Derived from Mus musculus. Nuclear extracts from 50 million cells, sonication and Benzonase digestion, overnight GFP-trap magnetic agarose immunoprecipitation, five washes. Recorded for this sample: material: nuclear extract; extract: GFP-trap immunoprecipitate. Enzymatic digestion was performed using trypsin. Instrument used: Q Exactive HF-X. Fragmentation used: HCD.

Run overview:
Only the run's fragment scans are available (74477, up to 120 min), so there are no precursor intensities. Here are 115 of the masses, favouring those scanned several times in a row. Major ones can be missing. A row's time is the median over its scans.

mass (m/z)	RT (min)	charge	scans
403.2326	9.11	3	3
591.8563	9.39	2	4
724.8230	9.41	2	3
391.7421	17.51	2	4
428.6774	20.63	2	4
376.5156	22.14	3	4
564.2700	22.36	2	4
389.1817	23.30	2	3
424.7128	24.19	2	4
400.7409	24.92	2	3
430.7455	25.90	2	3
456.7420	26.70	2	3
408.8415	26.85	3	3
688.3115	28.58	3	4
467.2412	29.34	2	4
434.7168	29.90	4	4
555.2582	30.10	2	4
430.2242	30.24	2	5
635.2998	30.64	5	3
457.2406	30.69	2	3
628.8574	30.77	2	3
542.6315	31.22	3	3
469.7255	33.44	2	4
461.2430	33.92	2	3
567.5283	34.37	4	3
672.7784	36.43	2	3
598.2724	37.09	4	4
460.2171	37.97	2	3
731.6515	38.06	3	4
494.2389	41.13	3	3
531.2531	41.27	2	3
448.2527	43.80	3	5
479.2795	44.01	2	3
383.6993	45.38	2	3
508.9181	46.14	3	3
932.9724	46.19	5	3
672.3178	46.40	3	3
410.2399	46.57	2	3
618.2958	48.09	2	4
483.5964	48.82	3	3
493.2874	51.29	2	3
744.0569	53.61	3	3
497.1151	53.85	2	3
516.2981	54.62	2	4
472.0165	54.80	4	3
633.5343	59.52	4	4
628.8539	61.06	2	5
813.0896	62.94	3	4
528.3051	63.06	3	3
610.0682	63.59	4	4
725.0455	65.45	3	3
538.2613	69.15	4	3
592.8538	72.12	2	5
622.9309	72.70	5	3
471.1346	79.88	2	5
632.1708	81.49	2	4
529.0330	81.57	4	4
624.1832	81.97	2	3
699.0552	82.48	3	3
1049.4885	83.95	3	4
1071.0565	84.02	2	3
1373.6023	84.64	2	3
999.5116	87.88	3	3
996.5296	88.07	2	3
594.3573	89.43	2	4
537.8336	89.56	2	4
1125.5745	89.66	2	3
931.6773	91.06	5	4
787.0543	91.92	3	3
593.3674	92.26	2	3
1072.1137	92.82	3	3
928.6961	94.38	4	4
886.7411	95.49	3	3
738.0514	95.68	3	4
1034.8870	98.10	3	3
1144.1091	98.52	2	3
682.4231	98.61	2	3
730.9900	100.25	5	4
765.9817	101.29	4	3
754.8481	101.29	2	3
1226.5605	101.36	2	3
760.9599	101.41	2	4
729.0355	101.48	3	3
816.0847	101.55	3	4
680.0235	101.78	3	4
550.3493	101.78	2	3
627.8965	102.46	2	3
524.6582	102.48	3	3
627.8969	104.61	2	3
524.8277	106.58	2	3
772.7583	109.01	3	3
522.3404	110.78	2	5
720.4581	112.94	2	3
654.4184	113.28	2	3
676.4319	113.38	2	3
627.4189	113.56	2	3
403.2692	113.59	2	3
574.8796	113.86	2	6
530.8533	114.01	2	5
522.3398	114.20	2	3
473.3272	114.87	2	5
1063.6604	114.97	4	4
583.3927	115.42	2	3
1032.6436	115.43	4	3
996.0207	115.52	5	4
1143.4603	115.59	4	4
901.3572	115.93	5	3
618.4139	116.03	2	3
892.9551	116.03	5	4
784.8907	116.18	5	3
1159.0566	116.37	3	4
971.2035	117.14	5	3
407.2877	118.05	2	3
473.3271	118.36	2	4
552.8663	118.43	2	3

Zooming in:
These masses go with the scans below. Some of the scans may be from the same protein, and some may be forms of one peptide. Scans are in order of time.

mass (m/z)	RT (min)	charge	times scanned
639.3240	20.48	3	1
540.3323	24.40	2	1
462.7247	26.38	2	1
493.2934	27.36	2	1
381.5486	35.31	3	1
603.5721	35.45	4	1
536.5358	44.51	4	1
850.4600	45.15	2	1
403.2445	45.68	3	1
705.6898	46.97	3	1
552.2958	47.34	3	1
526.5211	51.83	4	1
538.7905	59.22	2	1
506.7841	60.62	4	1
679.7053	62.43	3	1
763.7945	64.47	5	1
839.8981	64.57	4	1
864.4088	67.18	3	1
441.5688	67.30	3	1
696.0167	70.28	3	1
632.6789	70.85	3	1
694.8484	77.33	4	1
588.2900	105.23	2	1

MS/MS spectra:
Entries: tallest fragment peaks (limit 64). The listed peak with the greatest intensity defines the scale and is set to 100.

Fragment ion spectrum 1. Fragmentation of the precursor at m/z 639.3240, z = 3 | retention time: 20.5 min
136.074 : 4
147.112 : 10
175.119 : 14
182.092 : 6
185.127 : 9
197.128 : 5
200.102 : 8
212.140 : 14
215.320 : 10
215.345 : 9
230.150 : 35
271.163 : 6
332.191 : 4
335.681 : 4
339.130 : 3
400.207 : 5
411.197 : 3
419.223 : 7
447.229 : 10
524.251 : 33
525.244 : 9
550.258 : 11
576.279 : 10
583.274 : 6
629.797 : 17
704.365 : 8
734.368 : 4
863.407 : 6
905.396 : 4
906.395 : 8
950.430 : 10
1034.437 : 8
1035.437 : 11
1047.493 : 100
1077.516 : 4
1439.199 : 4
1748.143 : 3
Ion assignments: y1 175.119, b9 2+ 550.258, y4 447.229, y5 576.279, y6 704.365, b4 2+ 271.163, b6 2+ 400.207, b5 2+ 335.681
Peptide candidates: {"IRRDEEGNEIKESNAR": "99%"}
From: RNA polymerase-associated protein LEO1 (Leo1, Q5XJE5)

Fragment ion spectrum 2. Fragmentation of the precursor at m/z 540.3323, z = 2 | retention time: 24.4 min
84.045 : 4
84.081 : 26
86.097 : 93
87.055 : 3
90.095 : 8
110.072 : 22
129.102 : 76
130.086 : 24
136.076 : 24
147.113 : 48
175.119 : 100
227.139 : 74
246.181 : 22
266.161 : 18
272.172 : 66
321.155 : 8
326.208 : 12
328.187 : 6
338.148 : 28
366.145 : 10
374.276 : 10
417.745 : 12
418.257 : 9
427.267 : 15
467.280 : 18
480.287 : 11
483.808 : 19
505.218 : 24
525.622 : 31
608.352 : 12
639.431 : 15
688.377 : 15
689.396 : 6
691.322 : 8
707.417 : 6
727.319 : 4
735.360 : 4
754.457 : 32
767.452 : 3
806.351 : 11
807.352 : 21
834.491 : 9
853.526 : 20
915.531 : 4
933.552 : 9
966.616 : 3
Ion assignments: L/I immonium 86.097, y1-H2O 129.102, b2 227.139, y1 147.113, y6 754.457, K-NH3 immonium 84.081, y1-NH3 130.086, y2 246.181, H immonium 110.072, y7 853.526, y8 2+ 483.808, int KH 266.161, b8 2+ 467.280, y5 639.431, y7 2+ 427.267, b6-H2O 688.377, b7 2+ 417.745, b3 326.208, y3 374.276, y7-H2O 2+ 418.257, b8 933.552, b7 834.491, int LVD 328.187, y8 966.616
Peptide candidates: {"[+42.0106]-ALVDKHKVK": "99%"}
From: C-terminal-binding protein 2 (Ctbp2, P56546)

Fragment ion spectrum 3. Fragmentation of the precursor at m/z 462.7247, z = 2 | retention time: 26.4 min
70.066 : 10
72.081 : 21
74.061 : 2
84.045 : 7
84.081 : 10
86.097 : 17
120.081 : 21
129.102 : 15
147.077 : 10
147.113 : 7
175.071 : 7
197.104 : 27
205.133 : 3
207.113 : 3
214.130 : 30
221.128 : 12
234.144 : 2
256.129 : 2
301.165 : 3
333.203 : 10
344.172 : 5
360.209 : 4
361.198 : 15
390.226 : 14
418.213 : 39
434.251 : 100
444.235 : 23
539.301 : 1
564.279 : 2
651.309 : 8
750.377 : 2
Ion assignments: V immonium 72.081, y1-H2O 129.102, K-NH3 immonium 84.081, a2 147.077, y6 651.309, b2 175.071, y1 147.113, b3-H2O 256.129, y5 564.279, y7 750.377
Peptide candidates: {"SSVSSGSWK": "90%"}
From: Chromosome alignment-maintaining phosphoprotein 1 (Champ1, Q8K327)

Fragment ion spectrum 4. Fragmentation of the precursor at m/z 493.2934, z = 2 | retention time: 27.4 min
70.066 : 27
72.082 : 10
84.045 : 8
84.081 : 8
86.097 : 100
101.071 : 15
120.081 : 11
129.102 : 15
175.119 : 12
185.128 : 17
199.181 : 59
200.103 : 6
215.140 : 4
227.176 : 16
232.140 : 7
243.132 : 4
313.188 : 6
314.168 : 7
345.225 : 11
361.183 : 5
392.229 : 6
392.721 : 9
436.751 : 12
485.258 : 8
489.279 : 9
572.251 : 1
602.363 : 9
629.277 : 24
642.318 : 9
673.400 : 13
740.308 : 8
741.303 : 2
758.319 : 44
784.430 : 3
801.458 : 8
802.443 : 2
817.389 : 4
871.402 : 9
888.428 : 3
Ion assignments: L/I immonium 86.097, b2 185.128, Q immonium 101.071, y6 673.400, y1 175.119, y8 2+ 436.751, y7-NH3 2+ 392.721, y4 489.279, y5 602.363, K-NH3 immonium 84.081, y7 801.458, E-H2O immonium 84.045, y2 232.140, b3 313.188, int AQ 200.103, y7-H2O 2+ 392.229, y3 361.183, y7-NH3 784.430
Peptide candidates: {"LAQALKEGR": "99%"}
From: C-terminal-binding protein 2 (Ctbp2, P56546) (or a close relative)

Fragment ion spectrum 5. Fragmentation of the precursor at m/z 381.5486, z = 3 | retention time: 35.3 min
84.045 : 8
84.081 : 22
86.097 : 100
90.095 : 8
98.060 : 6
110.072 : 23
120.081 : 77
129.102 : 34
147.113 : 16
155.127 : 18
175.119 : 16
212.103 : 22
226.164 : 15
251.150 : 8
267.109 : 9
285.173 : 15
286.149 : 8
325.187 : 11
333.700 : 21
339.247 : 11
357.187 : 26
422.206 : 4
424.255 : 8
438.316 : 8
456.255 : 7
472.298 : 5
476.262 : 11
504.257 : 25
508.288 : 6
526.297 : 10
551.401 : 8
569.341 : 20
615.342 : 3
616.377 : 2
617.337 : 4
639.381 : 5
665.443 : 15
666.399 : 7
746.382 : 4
Ion assignments: L/I immonium 86.097, F immonium 120.081, y1-H2O 129.102, b3 357.187, b4 504.257, H immonium 110.072, K-NH3 immonium 84.081, y1 147.113, a4 476.262, y4 526.297, int EH 267.109, E-H2O immonium 84.045, int HL 251.150, b2 286.149, y4-H2O 508.288, y5 639.381, b6 746.382, b5 617.337
Peptide candidates: {"REAFLEHLK": "99%"}
From: Sickle tail protein (Skt, A2AQ25)

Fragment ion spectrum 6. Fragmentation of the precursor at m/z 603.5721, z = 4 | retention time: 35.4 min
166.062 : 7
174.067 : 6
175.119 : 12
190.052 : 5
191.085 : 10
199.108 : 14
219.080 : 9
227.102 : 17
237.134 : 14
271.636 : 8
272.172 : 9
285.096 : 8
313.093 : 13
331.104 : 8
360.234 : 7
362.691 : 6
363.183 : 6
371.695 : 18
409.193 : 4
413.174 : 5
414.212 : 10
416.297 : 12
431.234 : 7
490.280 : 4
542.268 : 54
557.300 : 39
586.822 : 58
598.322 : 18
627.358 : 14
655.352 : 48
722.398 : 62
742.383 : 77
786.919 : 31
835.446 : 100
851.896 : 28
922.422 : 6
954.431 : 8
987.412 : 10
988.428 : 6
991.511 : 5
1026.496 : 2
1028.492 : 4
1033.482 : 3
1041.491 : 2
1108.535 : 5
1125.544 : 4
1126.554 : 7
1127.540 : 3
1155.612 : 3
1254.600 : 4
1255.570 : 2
Ion assignments: y15 2+ 835.446, b6 742.383, y13 2+ 722.398, y10 2+ 586.822, b4 542.268, b5 655.352, y15 3+ 557.300, y14 2+ 786.919, b6 2+ 371.695, int PE 227.102, a5 627.358, int PE-CO 199.108, y3 416.297, b3 414.212, b4 2+ 271.636, b10 1126.554, b6-NH3 2+ 363.183, b6-H2O 2+ 362.691, b10-H2O 1108.535, y10-NH3 1155.612
Peptide candidates: {"RQEQLSPEGTLPASRTDEIRK": "90%"}
From: Sickle tail protein (Skt, A2AQ25)

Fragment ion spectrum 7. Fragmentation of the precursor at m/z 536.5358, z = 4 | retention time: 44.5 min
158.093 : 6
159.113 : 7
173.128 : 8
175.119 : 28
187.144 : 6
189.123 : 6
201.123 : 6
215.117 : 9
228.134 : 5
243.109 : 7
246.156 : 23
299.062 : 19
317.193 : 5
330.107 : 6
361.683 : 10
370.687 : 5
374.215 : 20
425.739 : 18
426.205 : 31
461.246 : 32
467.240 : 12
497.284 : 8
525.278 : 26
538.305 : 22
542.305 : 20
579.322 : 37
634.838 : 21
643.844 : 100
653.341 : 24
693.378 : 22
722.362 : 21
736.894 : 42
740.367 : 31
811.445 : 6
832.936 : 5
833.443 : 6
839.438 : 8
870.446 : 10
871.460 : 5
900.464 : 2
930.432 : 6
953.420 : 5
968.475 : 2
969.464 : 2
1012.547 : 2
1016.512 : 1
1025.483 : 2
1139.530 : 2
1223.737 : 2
Ion assignments: y12 2+ 643.844, y14 2+ 736.894, y11 2+ 579.322, y5 461.246, b4-H2O 426.205, b7-H2O 740.367, y1 175.119, b5-H2O 525.278, b6-H2O 653.341, y2 246.156, y13 2+ 693.378, y12-H2O 2+ 634.838, y4 374.215, b8-H2O 839.438, y1-NH3 158.093, b15-H2O 2+ 13C 833.443, b7-H2O 2+ 370.687, b15-H2O 2+ 832.936, y3 317.193, int VQ 228.134, b9-H2O 968.475, y10-NH3 1012.547, b9-NH3 969.464
Peptide candidates: {"EGTRVQSVEQIREVASGAAR": "90%"}
From: C-terminal-binding protein 2 (Ctbp2, P56546) (or a close relative)

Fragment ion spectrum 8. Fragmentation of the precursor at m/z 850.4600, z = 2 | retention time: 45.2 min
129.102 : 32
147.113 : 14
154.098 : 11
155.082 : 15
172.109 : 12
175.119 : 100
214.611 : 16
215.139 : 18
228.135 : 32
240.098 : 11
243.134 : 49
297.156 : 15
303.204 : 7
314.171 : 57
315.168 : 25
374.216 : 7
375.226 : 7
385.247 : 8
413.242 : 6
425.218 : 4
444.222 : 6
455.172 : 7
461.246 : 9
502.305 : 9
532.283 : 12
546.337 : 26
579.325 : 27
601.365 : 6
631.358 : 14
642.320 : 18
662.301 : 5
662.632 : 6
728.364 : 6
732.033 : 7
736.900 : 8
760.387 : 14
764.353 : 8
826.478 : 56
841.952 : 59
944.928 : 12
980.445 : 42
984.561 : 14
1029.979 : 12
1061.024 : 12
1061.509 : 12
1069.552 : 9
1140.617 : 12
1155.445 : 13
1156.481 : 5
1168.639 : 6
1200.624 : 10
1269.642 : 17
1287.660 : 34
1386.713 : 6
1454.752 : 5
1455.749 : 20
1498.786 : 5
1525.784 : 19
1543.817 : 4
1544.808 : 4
Relative to scan 7, this peptide measures about 443.21 Da lighter. The peaks in common include that scan's y1, y4, y5, y11 2+ and y14 2+.
Ion assignments: y1 175.119, parent-NH3 2+ 841.952, b2 228.135, y11 2+ 579.325, b3 315.168, y14-NH3 1455.749, b15 1525.784, y12-NH3 1269.642, b3-H2O 297.156, y7 631.358, y8 760.387, y11-NH3 1140.617, y6 532.283, y5 461.246, b9 1069.552, y14 2+ 736.900, y4 374.216, y5-NH3 444.222, b10 1168.639, b14 1454.752
Peptide candidates: {"VQSVEQIREVASGAAR": "99%"}
From: C-terminal-binding protein 2 (Ctbp2, P56546) (or a close relative)

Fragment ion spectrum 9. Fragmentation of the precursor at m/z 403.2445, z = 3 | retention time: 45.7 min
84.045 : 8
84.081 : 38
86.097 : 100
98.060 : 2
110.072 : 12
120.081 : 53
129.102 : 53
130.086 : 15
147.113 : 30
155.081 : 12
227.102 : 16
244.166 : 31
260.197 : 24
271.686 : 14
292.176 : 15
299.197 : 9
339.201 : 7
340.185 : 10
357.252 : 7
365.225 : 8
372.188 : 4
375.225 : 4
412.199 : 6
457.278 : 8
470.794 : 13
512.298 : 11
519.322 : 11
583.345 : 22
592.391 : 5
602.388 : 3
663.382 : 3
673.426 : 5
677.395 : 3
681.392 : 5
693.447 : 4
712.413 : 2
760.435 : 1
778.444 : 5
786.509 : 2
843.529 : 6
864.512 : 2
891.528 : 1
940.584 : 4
Ion assignments: L/I immonium 86.097, y1-H2O 129.102, F immonium 120.081, K-NH3 immonium 84.081, y2 244.166, y1 147.113, y5 583.345, int PE 227.102, y1-NH3 130.086, y5 2+ 292.176, H immonium 110.072, b4 512.298, int LPE 340.185, E-H2O immonium 84.045, y3 357.252
Peptide candidates: {"KHVFLPELPK": "99%"}
From: Chromosome alignment-maintaining phosphoprotein 1 (Champ1, Q8K327)
Further peaks fit a co-eluting peptide: LKQSLPPGLAVKDLK (4+), giving y2 260.197, y3 375.225, b4 457.278, y5 602.388, y6 673.426, y7 786.509, y8 843.529, y9 940.584

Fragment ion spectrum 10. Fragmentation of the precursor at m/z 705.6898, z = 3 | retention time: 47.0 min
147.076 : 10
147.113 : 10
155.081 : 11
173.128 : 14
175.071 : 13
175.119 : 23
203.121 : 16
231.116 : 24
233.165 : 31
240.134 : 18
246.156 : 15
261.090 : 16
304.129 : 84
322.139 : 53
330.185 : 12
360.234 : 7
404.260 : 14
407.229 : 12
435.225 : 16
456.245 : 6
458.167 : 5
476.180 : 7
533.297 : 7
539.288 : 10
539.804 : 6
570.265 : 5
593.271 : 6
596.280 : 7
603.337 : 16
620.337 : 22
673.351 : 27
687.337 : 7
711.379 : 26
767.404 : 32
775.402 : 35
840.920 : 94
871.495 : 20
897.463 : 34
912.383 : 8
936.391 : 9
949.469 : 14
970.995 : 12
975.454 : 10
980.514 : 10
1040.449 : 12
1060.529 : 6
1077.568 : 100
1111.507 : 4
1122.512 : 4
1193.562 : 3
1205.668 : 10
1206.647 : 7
Ion assignments: y9 1077.568, y14 2+ 840.920, b3-H2O 304.129, b3 322.139, y13 2+ 775.402, y15 2+ 897.463, y6 767.404, y5 620.337, b4 435.225, y10 2+ 603.337, int ME 261.090, y3 404.260, b2 175.071, a4 407.229, y16 2+ 970.995, a2 147.076, y1 147.113, y9 2+ 539.288, y10 1205.668, y8 980.514, int MESQ 476.180
Peptide candidates: {"SSFIMESQKPNVFSETRK": "99%"}
From: Chromosome alignment-maintaining phosphoprotein 1 (Champ1, Q8K327)

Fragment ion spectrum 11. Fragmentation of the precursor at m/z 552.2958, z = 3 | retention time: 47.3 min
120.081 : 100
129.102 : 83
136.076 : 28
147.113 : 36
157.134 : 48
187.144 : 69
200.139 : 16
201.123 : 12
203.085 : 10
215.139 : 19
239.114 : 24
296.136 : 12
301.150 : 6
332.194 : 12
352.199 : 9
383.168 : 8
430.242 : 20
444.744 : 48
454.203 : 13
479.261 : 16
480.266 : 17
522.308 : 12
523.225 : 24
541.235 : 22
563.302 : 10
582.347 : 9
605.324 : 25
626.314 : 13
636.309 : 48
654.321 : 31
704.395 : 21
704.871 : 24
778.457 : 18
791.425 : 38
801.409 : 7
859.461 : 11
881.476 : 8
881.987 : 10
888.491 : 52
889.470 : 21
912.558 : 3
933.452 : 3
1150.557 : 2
Ion assignments: y1-H2O 129.102, y9 888.491, y9 2+ 444.744, b7-H2O 636.309, y8 791.425, y1 147.113, b7 654.321, y6 605.324, b6-H2O 523.225, b6 541.235, y7 704.395, b5 454.203, b13 2+ 626.314, b3 296.136, b4 383.168, int VSN 301.150
Peptide candidates: {"SAHSASLIPSVSNGSLK": "99%"}
From: Sickle tail protein (Skt, A2AQ25)

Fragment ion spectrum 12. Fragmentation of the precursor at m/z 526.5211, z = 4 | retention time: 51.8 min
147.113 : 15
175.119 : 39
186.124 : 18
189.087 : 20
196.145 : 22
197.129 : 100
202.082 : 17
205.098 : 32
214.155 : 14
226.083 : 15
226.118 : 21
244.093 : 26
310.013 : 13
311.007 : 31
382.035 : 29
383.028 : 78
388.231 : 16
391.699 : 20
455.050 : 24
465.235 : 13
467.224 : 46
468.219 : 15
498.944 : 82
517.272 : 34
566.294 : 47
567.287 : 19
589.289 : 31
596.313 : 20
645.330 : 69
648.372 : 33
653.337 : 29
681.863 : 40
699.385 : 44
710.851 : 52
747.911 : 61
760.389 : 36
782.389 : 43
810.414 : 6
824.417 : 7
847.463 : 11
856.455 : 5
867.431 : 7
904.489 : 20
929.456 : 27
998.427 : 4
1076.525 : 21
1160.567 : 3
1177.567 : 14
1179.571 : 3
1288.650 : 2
Ion assignments: y5 645.330, y11 2+ 710.851, b5-H2O 566.294, b4-H2O 467.224, y6 782.389, y1 175.119, y12 2+ 760.389, y4 517.272, y9 2+ 589.289, y10 2+ 653.337, y7 929.456, int EN 244.093, y8 1076.525, y6 2+ 391.699, y3 388.231, int EN-H2O 226.083, a2 214.155, y9 1177.567, y7 2+ 465.235, y10-NH3 1288.650
Peptide candidates: {"QIENVVDKTFFHQENVR": "99%"}
From: Large subunit GTPase 1 homolog (Lsg1, Q3UM18)

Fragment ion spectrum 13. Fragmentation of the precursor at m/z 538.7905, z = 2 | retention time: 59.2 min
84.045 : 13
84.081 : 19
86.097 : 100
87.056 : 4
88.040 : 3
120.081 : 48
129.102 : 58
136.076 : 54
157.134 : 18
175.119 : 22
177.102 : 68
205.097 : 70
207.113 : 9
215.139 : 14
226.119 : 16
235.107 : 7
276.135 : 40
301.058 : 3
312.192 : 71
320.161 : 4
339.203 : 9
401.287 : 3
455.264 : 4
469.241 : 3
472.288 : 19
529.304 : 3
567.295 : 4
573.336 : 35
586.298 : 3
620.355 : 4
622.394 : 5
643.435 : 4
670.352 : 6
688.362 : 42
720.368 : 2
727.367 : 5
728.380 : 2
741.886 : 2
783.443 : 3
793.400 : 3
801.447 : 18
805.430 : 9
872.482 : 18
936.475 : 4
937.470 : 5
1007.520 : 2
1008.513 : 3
Ion assignments: L/I immonium 86.097, b2 205.097, a2 177.102, F immonium 120.081, y6 688.362, b3 276.135, y5 573.336, y1 175.119, y4 472.288, y8 872.482, y7 801.447, y6-H2O 670.352, y4-NH3 455.264, D immonium 88.040, y7-H2O 783.443
Peptide candidates: {"GFALDTPSLR": "99%"}
From: Elongin BC and Polycomb repressive complex 2-associated protein (Epop, Q7TNS8)

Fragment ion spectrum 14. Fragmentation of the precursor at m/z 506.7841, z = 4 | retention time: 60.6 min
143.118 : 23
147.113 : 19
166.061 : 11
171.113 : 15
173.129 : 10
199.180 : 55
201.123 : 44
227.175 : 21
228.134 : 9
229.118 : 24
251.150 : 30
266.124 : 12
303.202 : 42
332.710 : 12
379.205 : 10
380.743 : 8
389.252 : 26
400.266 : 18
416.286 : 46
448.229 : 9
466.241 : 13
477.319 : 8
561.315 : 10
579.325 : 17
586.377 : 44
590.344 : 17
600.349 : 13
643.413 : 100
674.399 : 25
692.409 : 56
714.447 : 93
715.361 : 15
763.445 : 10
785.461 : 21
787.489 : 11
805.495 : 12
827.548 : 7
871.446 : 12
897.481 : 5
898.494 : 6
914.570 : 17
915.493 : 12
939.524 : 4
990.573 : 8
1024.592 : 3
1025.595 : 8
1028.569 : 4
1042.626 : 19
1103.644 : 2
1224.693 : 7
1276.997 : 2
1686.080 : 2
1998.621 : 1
Ion assignments: a2 143.118, y1 147.113, y3 400.266, y6 715.361, b2 171.113, y5 600.349, y8 915.493, y11 1224.693, b8 897.481, y9 1028.569
Peptide candidates: {"VASDIWKPVLSIDAEPRK": "90%"}
From: Chromosome alignment-maintaining phosphoprotein 1 (Champ1, Q8K327)
Further peaks fit a co-eluting peptide: LLIHQSLAGGIIGVK (3+), giving b2 227.175, y3 303.202, y4 416.286, b4 477.319, y7 643.413, b6 692.409, y8 714.447, b7 805.495, y10 914.570, b10 990.573, y11 1042.626

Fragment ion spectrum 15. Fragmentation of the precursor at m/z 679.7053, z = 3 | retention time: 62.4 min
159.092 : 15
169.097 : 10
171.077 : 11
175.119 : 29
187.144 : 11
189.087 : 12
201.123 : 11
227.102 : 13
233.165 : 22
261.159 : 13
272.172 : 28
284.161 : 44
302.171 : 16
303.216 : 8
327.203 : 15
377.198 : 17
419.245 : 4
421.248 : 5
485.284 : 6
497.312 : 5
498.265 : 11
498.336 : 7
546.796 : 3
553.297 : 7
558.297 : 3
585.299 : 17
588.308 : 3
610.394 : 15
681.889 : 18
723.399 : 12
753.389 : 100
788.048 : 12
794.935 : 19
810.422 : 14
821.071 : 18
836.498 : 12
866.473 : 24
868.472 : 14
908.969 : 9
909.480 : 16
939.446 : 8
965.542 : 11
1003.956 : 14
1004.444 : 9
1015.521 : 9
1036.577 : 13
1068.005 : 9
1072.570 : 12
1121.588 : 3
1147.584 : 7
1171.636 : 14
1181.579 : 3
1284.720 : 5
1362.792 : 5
Ion assignments: y7 753.389, b3-H2O 284.161, y1 175.119, y2 272.172, y8 866.473, int LF-CO 233.165, y15 2+ 794.935, y13 2+ 681.889, y7 2+ 377.198, y5 585.299, b3 302.171, int PTK 327.203, int PTKAVL 610.394, y16 2+ 868.472, b11 1171.636, y10 1036.577, int PE 227.102, int LF 261.159, b2 189.087, b10 1072.570, b2-H2O 171.077, y4 498.265, y9 965.542, int PA 169.097, int PEPTK 553.297, int PTKAV 497.312, b12 1284.720
Peptide candidates: {"STLFPEPTKAVLPASPEPR": "99%"}
From: Chromosome alignment-maintaining phosphoprotein 1 (Champ1, Q8K327)

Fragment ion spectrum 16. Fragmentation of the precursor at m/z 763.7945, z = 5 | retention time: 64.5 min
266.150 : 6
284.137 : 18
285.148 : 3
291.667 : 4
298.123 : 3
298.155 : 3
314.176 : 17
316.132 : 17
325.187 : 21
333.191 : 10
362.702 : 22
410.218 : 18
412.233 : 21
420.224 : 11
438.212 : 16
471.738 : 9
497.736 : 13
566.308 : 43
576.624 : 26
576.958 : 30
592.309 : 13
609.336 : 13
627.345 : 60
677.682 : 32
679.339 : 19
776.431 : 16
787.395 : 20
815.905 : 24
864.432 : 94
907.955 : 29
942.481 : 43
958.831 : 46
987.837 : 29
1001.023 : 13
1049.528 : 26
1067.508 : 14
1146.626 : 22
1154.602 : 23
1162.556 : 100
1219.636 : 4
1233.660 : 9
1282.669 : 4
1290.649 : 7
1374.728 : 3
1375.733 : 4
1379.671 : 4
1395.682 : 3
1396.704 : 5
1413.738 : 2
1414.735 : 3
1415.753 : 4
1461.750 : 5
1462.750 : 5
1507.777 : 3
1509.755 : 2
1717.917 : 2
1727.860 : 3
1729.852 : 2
Ion assignments: y11 1162.556, y16 2+ 864.432, b6 627.345, int PGPWK 566.308, b9 942.481, y16 3+ 13C 576.958, y17 2+ 907.955, y20 2+ 1049.528, y16 3+ 576.624, y15 2+ 815.905, y22 2+ 1154.602, b7 2+ 362.702, int PVQ 325.187, int PWK 412.233, y14 2+ 787.395, y6 679.339, int PW 284.137, b6 2+ 314.176, int PMS 316.132, int PGPW 438.212, y9 2+ 497.736, b19 2+ 1001.023, b6-H2O 609.336, y5 592.309, y3 420.224, y2 333.191, b9 2+ 471.738, y12 1290.649, int PAP 266.150, b13 1379.671, b26 2+ 1375.733, int PMS-H2O 298.123, b14 1507.777, y16 1727.860, b16 1717.917
Peptide candidates: {"SSKPVQPMSPGPWKPIPSVSPGPWKPAPSMSTASWK": "99%"}
From: Chromosome alignment-maintaining phosphoprotein 1 (Champ1, Q8K327)

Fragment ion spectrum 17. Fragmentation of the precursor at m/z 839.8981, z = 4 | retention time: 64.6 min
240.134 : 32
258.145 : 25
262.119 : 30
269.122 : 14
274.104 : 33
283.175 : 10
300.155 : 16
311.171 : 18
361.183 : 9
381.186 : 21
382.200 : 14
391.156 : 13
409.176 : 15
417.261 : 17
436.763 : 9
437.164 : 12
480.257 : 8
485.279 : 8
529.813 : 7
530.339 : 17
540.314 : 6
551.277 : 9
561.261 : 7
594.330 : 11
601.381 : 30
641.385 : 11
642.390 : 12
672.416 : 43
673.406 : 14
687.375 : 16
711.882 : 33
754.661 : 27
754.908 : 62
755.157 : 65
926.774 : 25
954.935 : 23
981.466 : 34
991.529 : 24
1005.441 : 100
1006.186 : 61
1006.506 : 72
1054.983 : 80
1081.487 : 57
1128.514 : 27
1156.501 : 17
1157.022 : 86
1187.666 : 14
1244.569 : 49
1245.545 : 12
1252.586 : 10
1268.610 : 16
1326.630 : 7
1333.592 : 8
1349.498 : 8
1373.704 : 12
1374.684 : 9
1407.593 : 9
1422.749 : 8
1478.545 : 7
Ion assignments: y6 672.416, b3-H2O 240.134, y5 601.381, y24 3+ 926.774, b3 258.145, b4-H2O 311.171, y3 417.261, y4 530.339, y22 2+ 1268.610, y13 2+ 687.375, y11 1187.666, y11 2+ 594.330, y8 2+ 436.763, y10 2+ 529.813, b6-H2O 561.261
Peptide candidates: {"GLSASYLEPDRYDEEEEGEESVSLAAIKNR": "90%"}
From: RNA polymerase-associated protein LEO1 (Leo1, Q5XJE5)

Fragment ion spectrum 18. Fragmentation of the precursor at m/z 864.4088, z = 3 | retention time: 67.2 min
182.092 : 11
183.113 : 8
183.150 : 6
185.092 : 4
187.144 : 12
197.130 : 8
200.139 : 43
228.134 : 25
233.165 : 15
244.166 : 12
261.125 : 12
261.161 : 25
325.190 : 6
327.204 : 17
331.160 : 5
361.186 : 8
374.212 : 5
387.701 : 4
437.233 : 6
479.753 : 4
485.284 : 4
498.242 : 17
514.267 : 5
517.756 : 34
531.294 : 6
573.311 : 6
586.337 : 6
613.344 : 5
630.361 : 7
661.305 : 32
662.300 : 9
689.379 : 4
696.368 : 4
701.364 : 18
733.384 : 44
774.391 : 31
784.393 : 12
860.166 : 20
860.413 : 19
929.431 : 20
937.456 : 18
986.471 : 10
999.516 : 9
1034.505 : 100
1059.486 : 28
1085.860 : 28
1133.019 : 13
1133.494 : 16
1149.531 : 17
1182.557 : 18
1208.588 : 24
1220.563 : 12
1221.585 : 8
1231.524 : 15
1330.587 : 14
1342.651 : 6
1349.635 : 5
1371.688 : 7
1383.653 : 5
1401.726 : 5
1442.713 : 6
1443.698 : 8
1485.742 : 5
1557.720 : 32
Ion assignments: y8 1034.505, a2 200.139, y8 2+ 517.756, b13 1557.720, y5 661.305, y6 774.391, b2 228.134, b10 1208.588, y7 937.456, y19 2+ 1182.557, y9 1149.531, b3 327.204, y4 498.242, y18 2+ 1133.019, y10 1220.563, int PY 261.125, b8-H2O 986.471, y3 361.186, b12 1442.713, y11 1383.653, int PYL 374.212, y5 2+ 331.160, y6 2+ 387.701
Peptide candidates: {"NLVMFRNEGFYADPYLYHEGR": "99%"}
From: Sickle tail protein (Skt, A2AQ25)

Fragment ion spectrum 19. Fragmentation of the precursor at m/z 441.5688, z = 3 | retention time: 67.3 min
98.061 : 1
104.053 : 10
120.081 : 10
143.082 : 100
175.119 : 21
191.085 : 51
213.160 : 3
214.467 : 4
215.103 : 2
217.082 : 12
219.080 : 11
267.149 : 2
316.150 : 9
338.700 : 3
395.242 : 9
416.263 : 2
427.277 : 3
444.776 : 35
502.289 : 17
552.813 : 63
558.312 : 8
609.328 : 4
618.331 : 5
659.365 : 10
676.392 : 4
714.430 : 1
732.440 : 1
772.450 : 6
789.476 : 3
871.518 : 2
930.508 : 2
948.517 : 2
Ion assignments: y9 2+ 552.813, a2 191.085, y7 2+ 444.776, y1 175.119, y8 2+ 502.289, int TD 217.082, b2 219.080, M immonium 104.053, y5-NH3 659.365, int TDV 316.150, y6 2+ 395.242, y4-NH3 558.312, y6-NH3 772.450, y10 2+ 618.331, y5 676.392, y10-H2O 2+ 609.328, y5 2+ 338.700, y6 789.476, int VL 213.160, y3-NH3 427.277, int DV 215.103, y7-NH3 871.518
Peptide candidates: {"SMTDVLTMLRR": "99%"}
From: Sickle tail protein (Skt, A2AQ25)

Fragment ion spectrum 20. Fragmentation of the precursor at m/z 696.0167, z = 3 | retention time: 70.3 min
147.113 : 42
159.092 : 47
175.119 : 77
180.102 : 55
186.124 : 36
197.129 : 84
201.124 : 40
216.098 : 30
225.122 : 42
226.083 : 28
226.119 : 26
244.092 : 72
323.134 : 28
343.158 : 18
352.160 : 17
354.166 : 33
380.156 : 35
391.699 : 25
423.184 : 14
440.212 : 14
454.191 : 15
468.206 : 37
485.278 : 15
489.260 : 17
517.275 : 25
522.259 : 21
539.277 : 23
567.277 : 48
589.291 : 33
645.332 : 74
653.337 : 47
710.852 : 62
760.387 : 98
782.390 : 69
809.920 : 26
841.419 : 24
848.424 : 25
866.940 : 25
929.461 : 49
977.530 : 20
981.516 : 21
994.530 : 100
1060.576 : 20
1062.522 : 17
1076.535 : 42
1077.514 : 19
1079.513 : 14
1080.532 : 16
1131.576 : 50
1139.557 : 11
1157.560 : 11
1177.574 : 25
Compared with scan 12, the neutral mass is about 17.03 Da lighter. Recurring here: scan 12's y6 2+, y7, y8, y9, y9 2+, y10 2+, y11 2+ and y12 2+.
Ion assignments: y12 2+ 760.387, a2 197.129, y1 175.119, y5 645.332, int EN 244.092, y6 782.390, y11 2+ 710.852, y7 929.461, b5 567.277, y10 2+ 653.337, b2 225.122, y8 1076.535, b4 468.206, b3 354.166, y9 2+ 589.291, int EN-CO 216.098, int EN-H2O 226.083, y13 2+ 809.920, y9 1177.574, y4 517.275, y14 2+ 866.940, y6 2+ 391.699, a4 440.212
Peptide candidates: {"[-17.0265]-QIENVVDKTFFHQENVR": "99%"}
From: Large subunit GTPase 1 homolog (Lsg1, Q3UM18)

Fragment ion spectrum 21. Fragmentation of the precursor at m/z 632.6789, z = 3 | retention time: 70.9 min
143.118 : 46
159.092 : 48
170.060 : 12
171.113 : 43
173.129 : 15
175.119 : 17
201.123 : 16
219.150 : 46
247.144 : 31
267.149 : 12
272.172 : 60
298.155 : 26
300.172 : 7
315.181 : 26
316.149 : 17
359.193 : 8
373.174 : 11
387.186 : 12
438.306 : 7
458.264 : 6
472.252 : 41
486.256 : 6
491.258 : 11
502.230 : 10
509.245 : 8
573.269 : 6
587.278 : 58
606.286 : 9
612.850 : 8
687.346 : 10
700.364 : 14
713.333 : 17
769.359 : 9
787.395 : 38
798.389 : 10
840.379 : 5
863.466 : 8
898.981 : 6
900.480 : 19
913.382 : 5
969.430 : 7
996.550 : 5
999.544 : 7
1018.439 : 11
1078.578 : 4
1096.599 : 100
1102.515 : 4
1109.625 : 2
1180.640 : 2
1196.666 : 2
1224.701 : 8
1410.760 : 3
Against scan 14, the neutral mass is about 128.09 Da lighter. The peaks in common include that scan's b2. Shifted by that mass: scan 14's y3 to 272.172 (y2 here), y5 to 472.252 (y4 here), y6 to 587.278 (y5 here), y8 to 787.395 (y7 here), y9 to 900.480 (y8 here).
Ion assignments: y10 1096.599, y2 272.172, y5 587.278, W immonium 159.092, a2 143.118, b2 171.113, y4 472.252, y7 787.395, int WK 315.181, y8 900.480, y1 175.119, int SDI 316.149, int LS 201.123, int LS-CO 173.129, y6 700.364, int ASDI 387.186, b4 373.174, int SDIW 502.230, y15 2+ 863.466, y11 2+ 612.850, y11 1224.701, y9 999.544, int IW 300.172, int KPVL 438.306, b5 486.256, y16 2+ 898.981, a5 458.264, b9 996.550, b11 1196.666, b10 1109.625
Peptide candidates: {"VASDIWKPVLSIDAEPR": "99%"}
From: Chromosome alignment-maintaining phosphoprotein 1 (Champ1, Q8K327)

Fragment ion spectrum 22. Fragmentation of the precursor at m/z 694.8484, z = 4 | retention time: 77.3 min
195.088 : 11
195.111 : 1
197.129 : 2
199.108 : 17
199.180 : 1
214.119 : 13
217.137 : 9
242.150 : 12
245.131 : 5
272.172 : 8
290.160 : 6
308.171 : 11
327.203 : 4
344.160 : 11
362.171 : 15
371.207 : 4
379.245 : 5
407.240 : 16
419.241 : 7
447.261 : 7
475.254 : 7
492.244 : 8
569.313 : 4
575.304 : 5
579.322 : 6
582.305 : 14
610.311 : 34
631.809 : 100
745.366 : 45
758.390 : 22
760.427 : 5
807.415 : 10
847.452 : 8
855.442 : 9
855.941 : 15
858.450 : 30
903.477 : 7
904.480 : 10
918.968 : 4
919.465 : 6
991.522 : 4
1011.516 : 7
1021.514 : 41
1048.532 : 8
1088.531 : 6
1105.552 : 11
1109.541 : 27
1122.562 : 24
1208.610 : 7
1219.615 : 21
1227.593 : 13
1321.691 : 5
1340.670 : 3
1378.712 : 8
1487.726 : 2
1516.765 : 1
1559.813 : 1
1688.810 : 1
Ion assignments: y9-H2O 1122.562, y10 1227.593, b2 214.119, y8 1011.516, b3 327.203, y4 569.313, y11 1340.670, y12 1487.726
Peptide candidates: {"NVLQFTEEKEAFISEEEIAKYMK": "90%"}
From: Chromosome alignment-maintaining phosphoprotein 1 (Champ1, Q8K327)
Further peaks fit a co-eluting peptide: GIPTYIYYFPR (2+), giving y2 272.172, y3 419.241, y4 582.305, y5 745.366, y6 858.450, y7 1021.514, y9 1219.615

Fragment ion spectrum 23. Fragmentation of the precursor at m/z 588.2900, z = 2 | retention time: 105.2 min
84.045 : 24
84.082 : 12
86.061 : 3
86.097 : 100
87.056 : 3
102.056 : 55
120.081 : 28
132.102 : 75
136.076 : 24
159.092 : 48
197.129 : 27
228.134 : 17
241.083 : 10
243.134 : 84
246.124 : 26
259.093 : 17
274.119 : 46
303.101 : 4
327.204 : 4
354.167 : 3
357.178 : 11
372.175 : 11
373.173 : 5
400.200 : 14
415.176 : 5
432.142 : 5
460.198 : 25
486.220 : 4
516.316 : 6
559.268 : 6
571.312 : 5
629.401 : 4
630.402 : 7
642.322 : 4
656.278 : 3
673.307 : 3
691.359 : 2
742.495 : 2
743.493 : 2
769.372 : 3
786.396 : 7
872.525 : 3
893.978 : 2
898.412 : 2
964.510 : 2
Ion assignments: L/I immonium 86.097, y2-H2O 243.134, y1 132.102, E immonium 102.056, W immonium 159.092, b2 274.119, a2 246.124, b3 460.198, E-H2O immonium 84.045, int NL 228.134, int EE 259.093, int WVN 400.200, y3-H2O 372.175, int NLE 357.178, int EE-H2O 241.083, b6 786.396, b4 559.268, int VNL 327.204, int NLEE 486.220, b6-NH3 769.372, N immonium 87.056, b5 673.307, b5-NH3 656.278, b7-NH3 898.412
Peptide candidates: {"SWWVNLEEL": "99%"}
From: Elongin BC and Polycomb repressive complex 2-associated protein (Epop, Q7TNS8)

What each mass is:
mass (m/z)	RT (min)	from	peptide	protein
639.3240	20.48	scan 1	IRRDEEGNEIKESNAR	Leo1
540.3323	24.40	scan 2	[+42.0106]-ALVDKHKVK	Ctbp2
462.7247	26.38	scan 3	SSVSSGSWK	Champ1
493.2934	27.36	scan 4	LAQALKEGR	Ctbp2 (or a close relative)
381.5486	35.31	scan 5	REAFLEHLK	Skt
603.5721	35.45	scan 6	RQEQLSPEGTLPASRTDEIRK	Skt
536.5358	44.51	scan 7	EGTRVQSVEQIREVASGAAR	Ctbp2 (or a close relative)
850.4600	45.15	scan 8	VQSVEQIREVASGAAR	Ctbp2 (or a close relative)
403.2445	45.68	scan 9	KHVFLPELPK	Champ1
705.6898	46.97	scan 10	SSFIMESQKPNVFSETRK	Champ1
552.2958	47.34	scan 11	SAHSASLIPSVSNGSLK	Skt
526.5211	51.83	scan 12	QIENVVDKTFFHQENVR	Lsg1
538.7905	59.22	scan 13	GFALDTPSLR	Epop
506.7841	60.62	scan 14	VASDIWKPVLSIDAEPRK	Champ1
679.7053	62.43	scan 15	STLFPEPTKAVLPASPEPR	Champ1
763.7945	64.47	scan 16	SSKPVQPMSPGPWKPIPSVSPGPWKPAPSMSTASWK	Champ1
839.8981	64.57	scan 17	GLSASYLEPDRYDEEEEGEESVSLAAIKNR	Leo1
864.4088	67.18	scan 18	NLVMFRNEGFYADPYLYHEGR	Skt
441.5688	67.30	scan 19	SMTDVLTMLRR	Skt
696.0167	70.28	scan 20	[-17.0265]-QIENVVDKTFFHQENVR	Lsg1
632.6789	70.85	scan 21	VASDIWKPVLSIDAEPR	Champ1
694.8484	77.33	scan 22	NVLQFTEEKEAFISEEEIAKYMK	Champ1
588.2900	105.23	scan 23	SWWVNLEEL	Epop

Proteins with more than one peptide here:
- Scans 1 and 17: 2 peptides of RNA polymerase-associated protein LEO1 (Leo1, Q5XJE5). These scans cover residues 425-440 and 565-594 of its 667 residues.
- Scans 2, 4, 7 and 8: 4 peptides of C-terminal-binding protein 2 (Ctbp2, P56546). These scans cover residues 2-10, 158-177 and 281-289 of its 445 residues. 3 of the peptides could also come from a close relative.
- Scans 3, 9, 10, 14, 15, 16, 21 and 22: 8 peptides of Chromosome alignment-maintaining phosphoprotein 1 (Champ1, Q8K327). These scans cover residues 326-370, 471-488, 500-536, 546-555 and 671-693 of its 802 residues.
- Scans 5, 6, 11, 18 and 19: 5 peptides of Sickle tail protein (Skt, A2AQ25). These scans cover residues 90-98, 383-403, 809-819, 1642-1662 and 1849-1865 of its 1946 residues.
- Scans 13 and 23: 2 peptides of Elongin BC and Polycomb repressive complex 2-associated protein (Epop, Q7TNS8). These scans cover residues 252-261 and 361-369 of its 369 residues.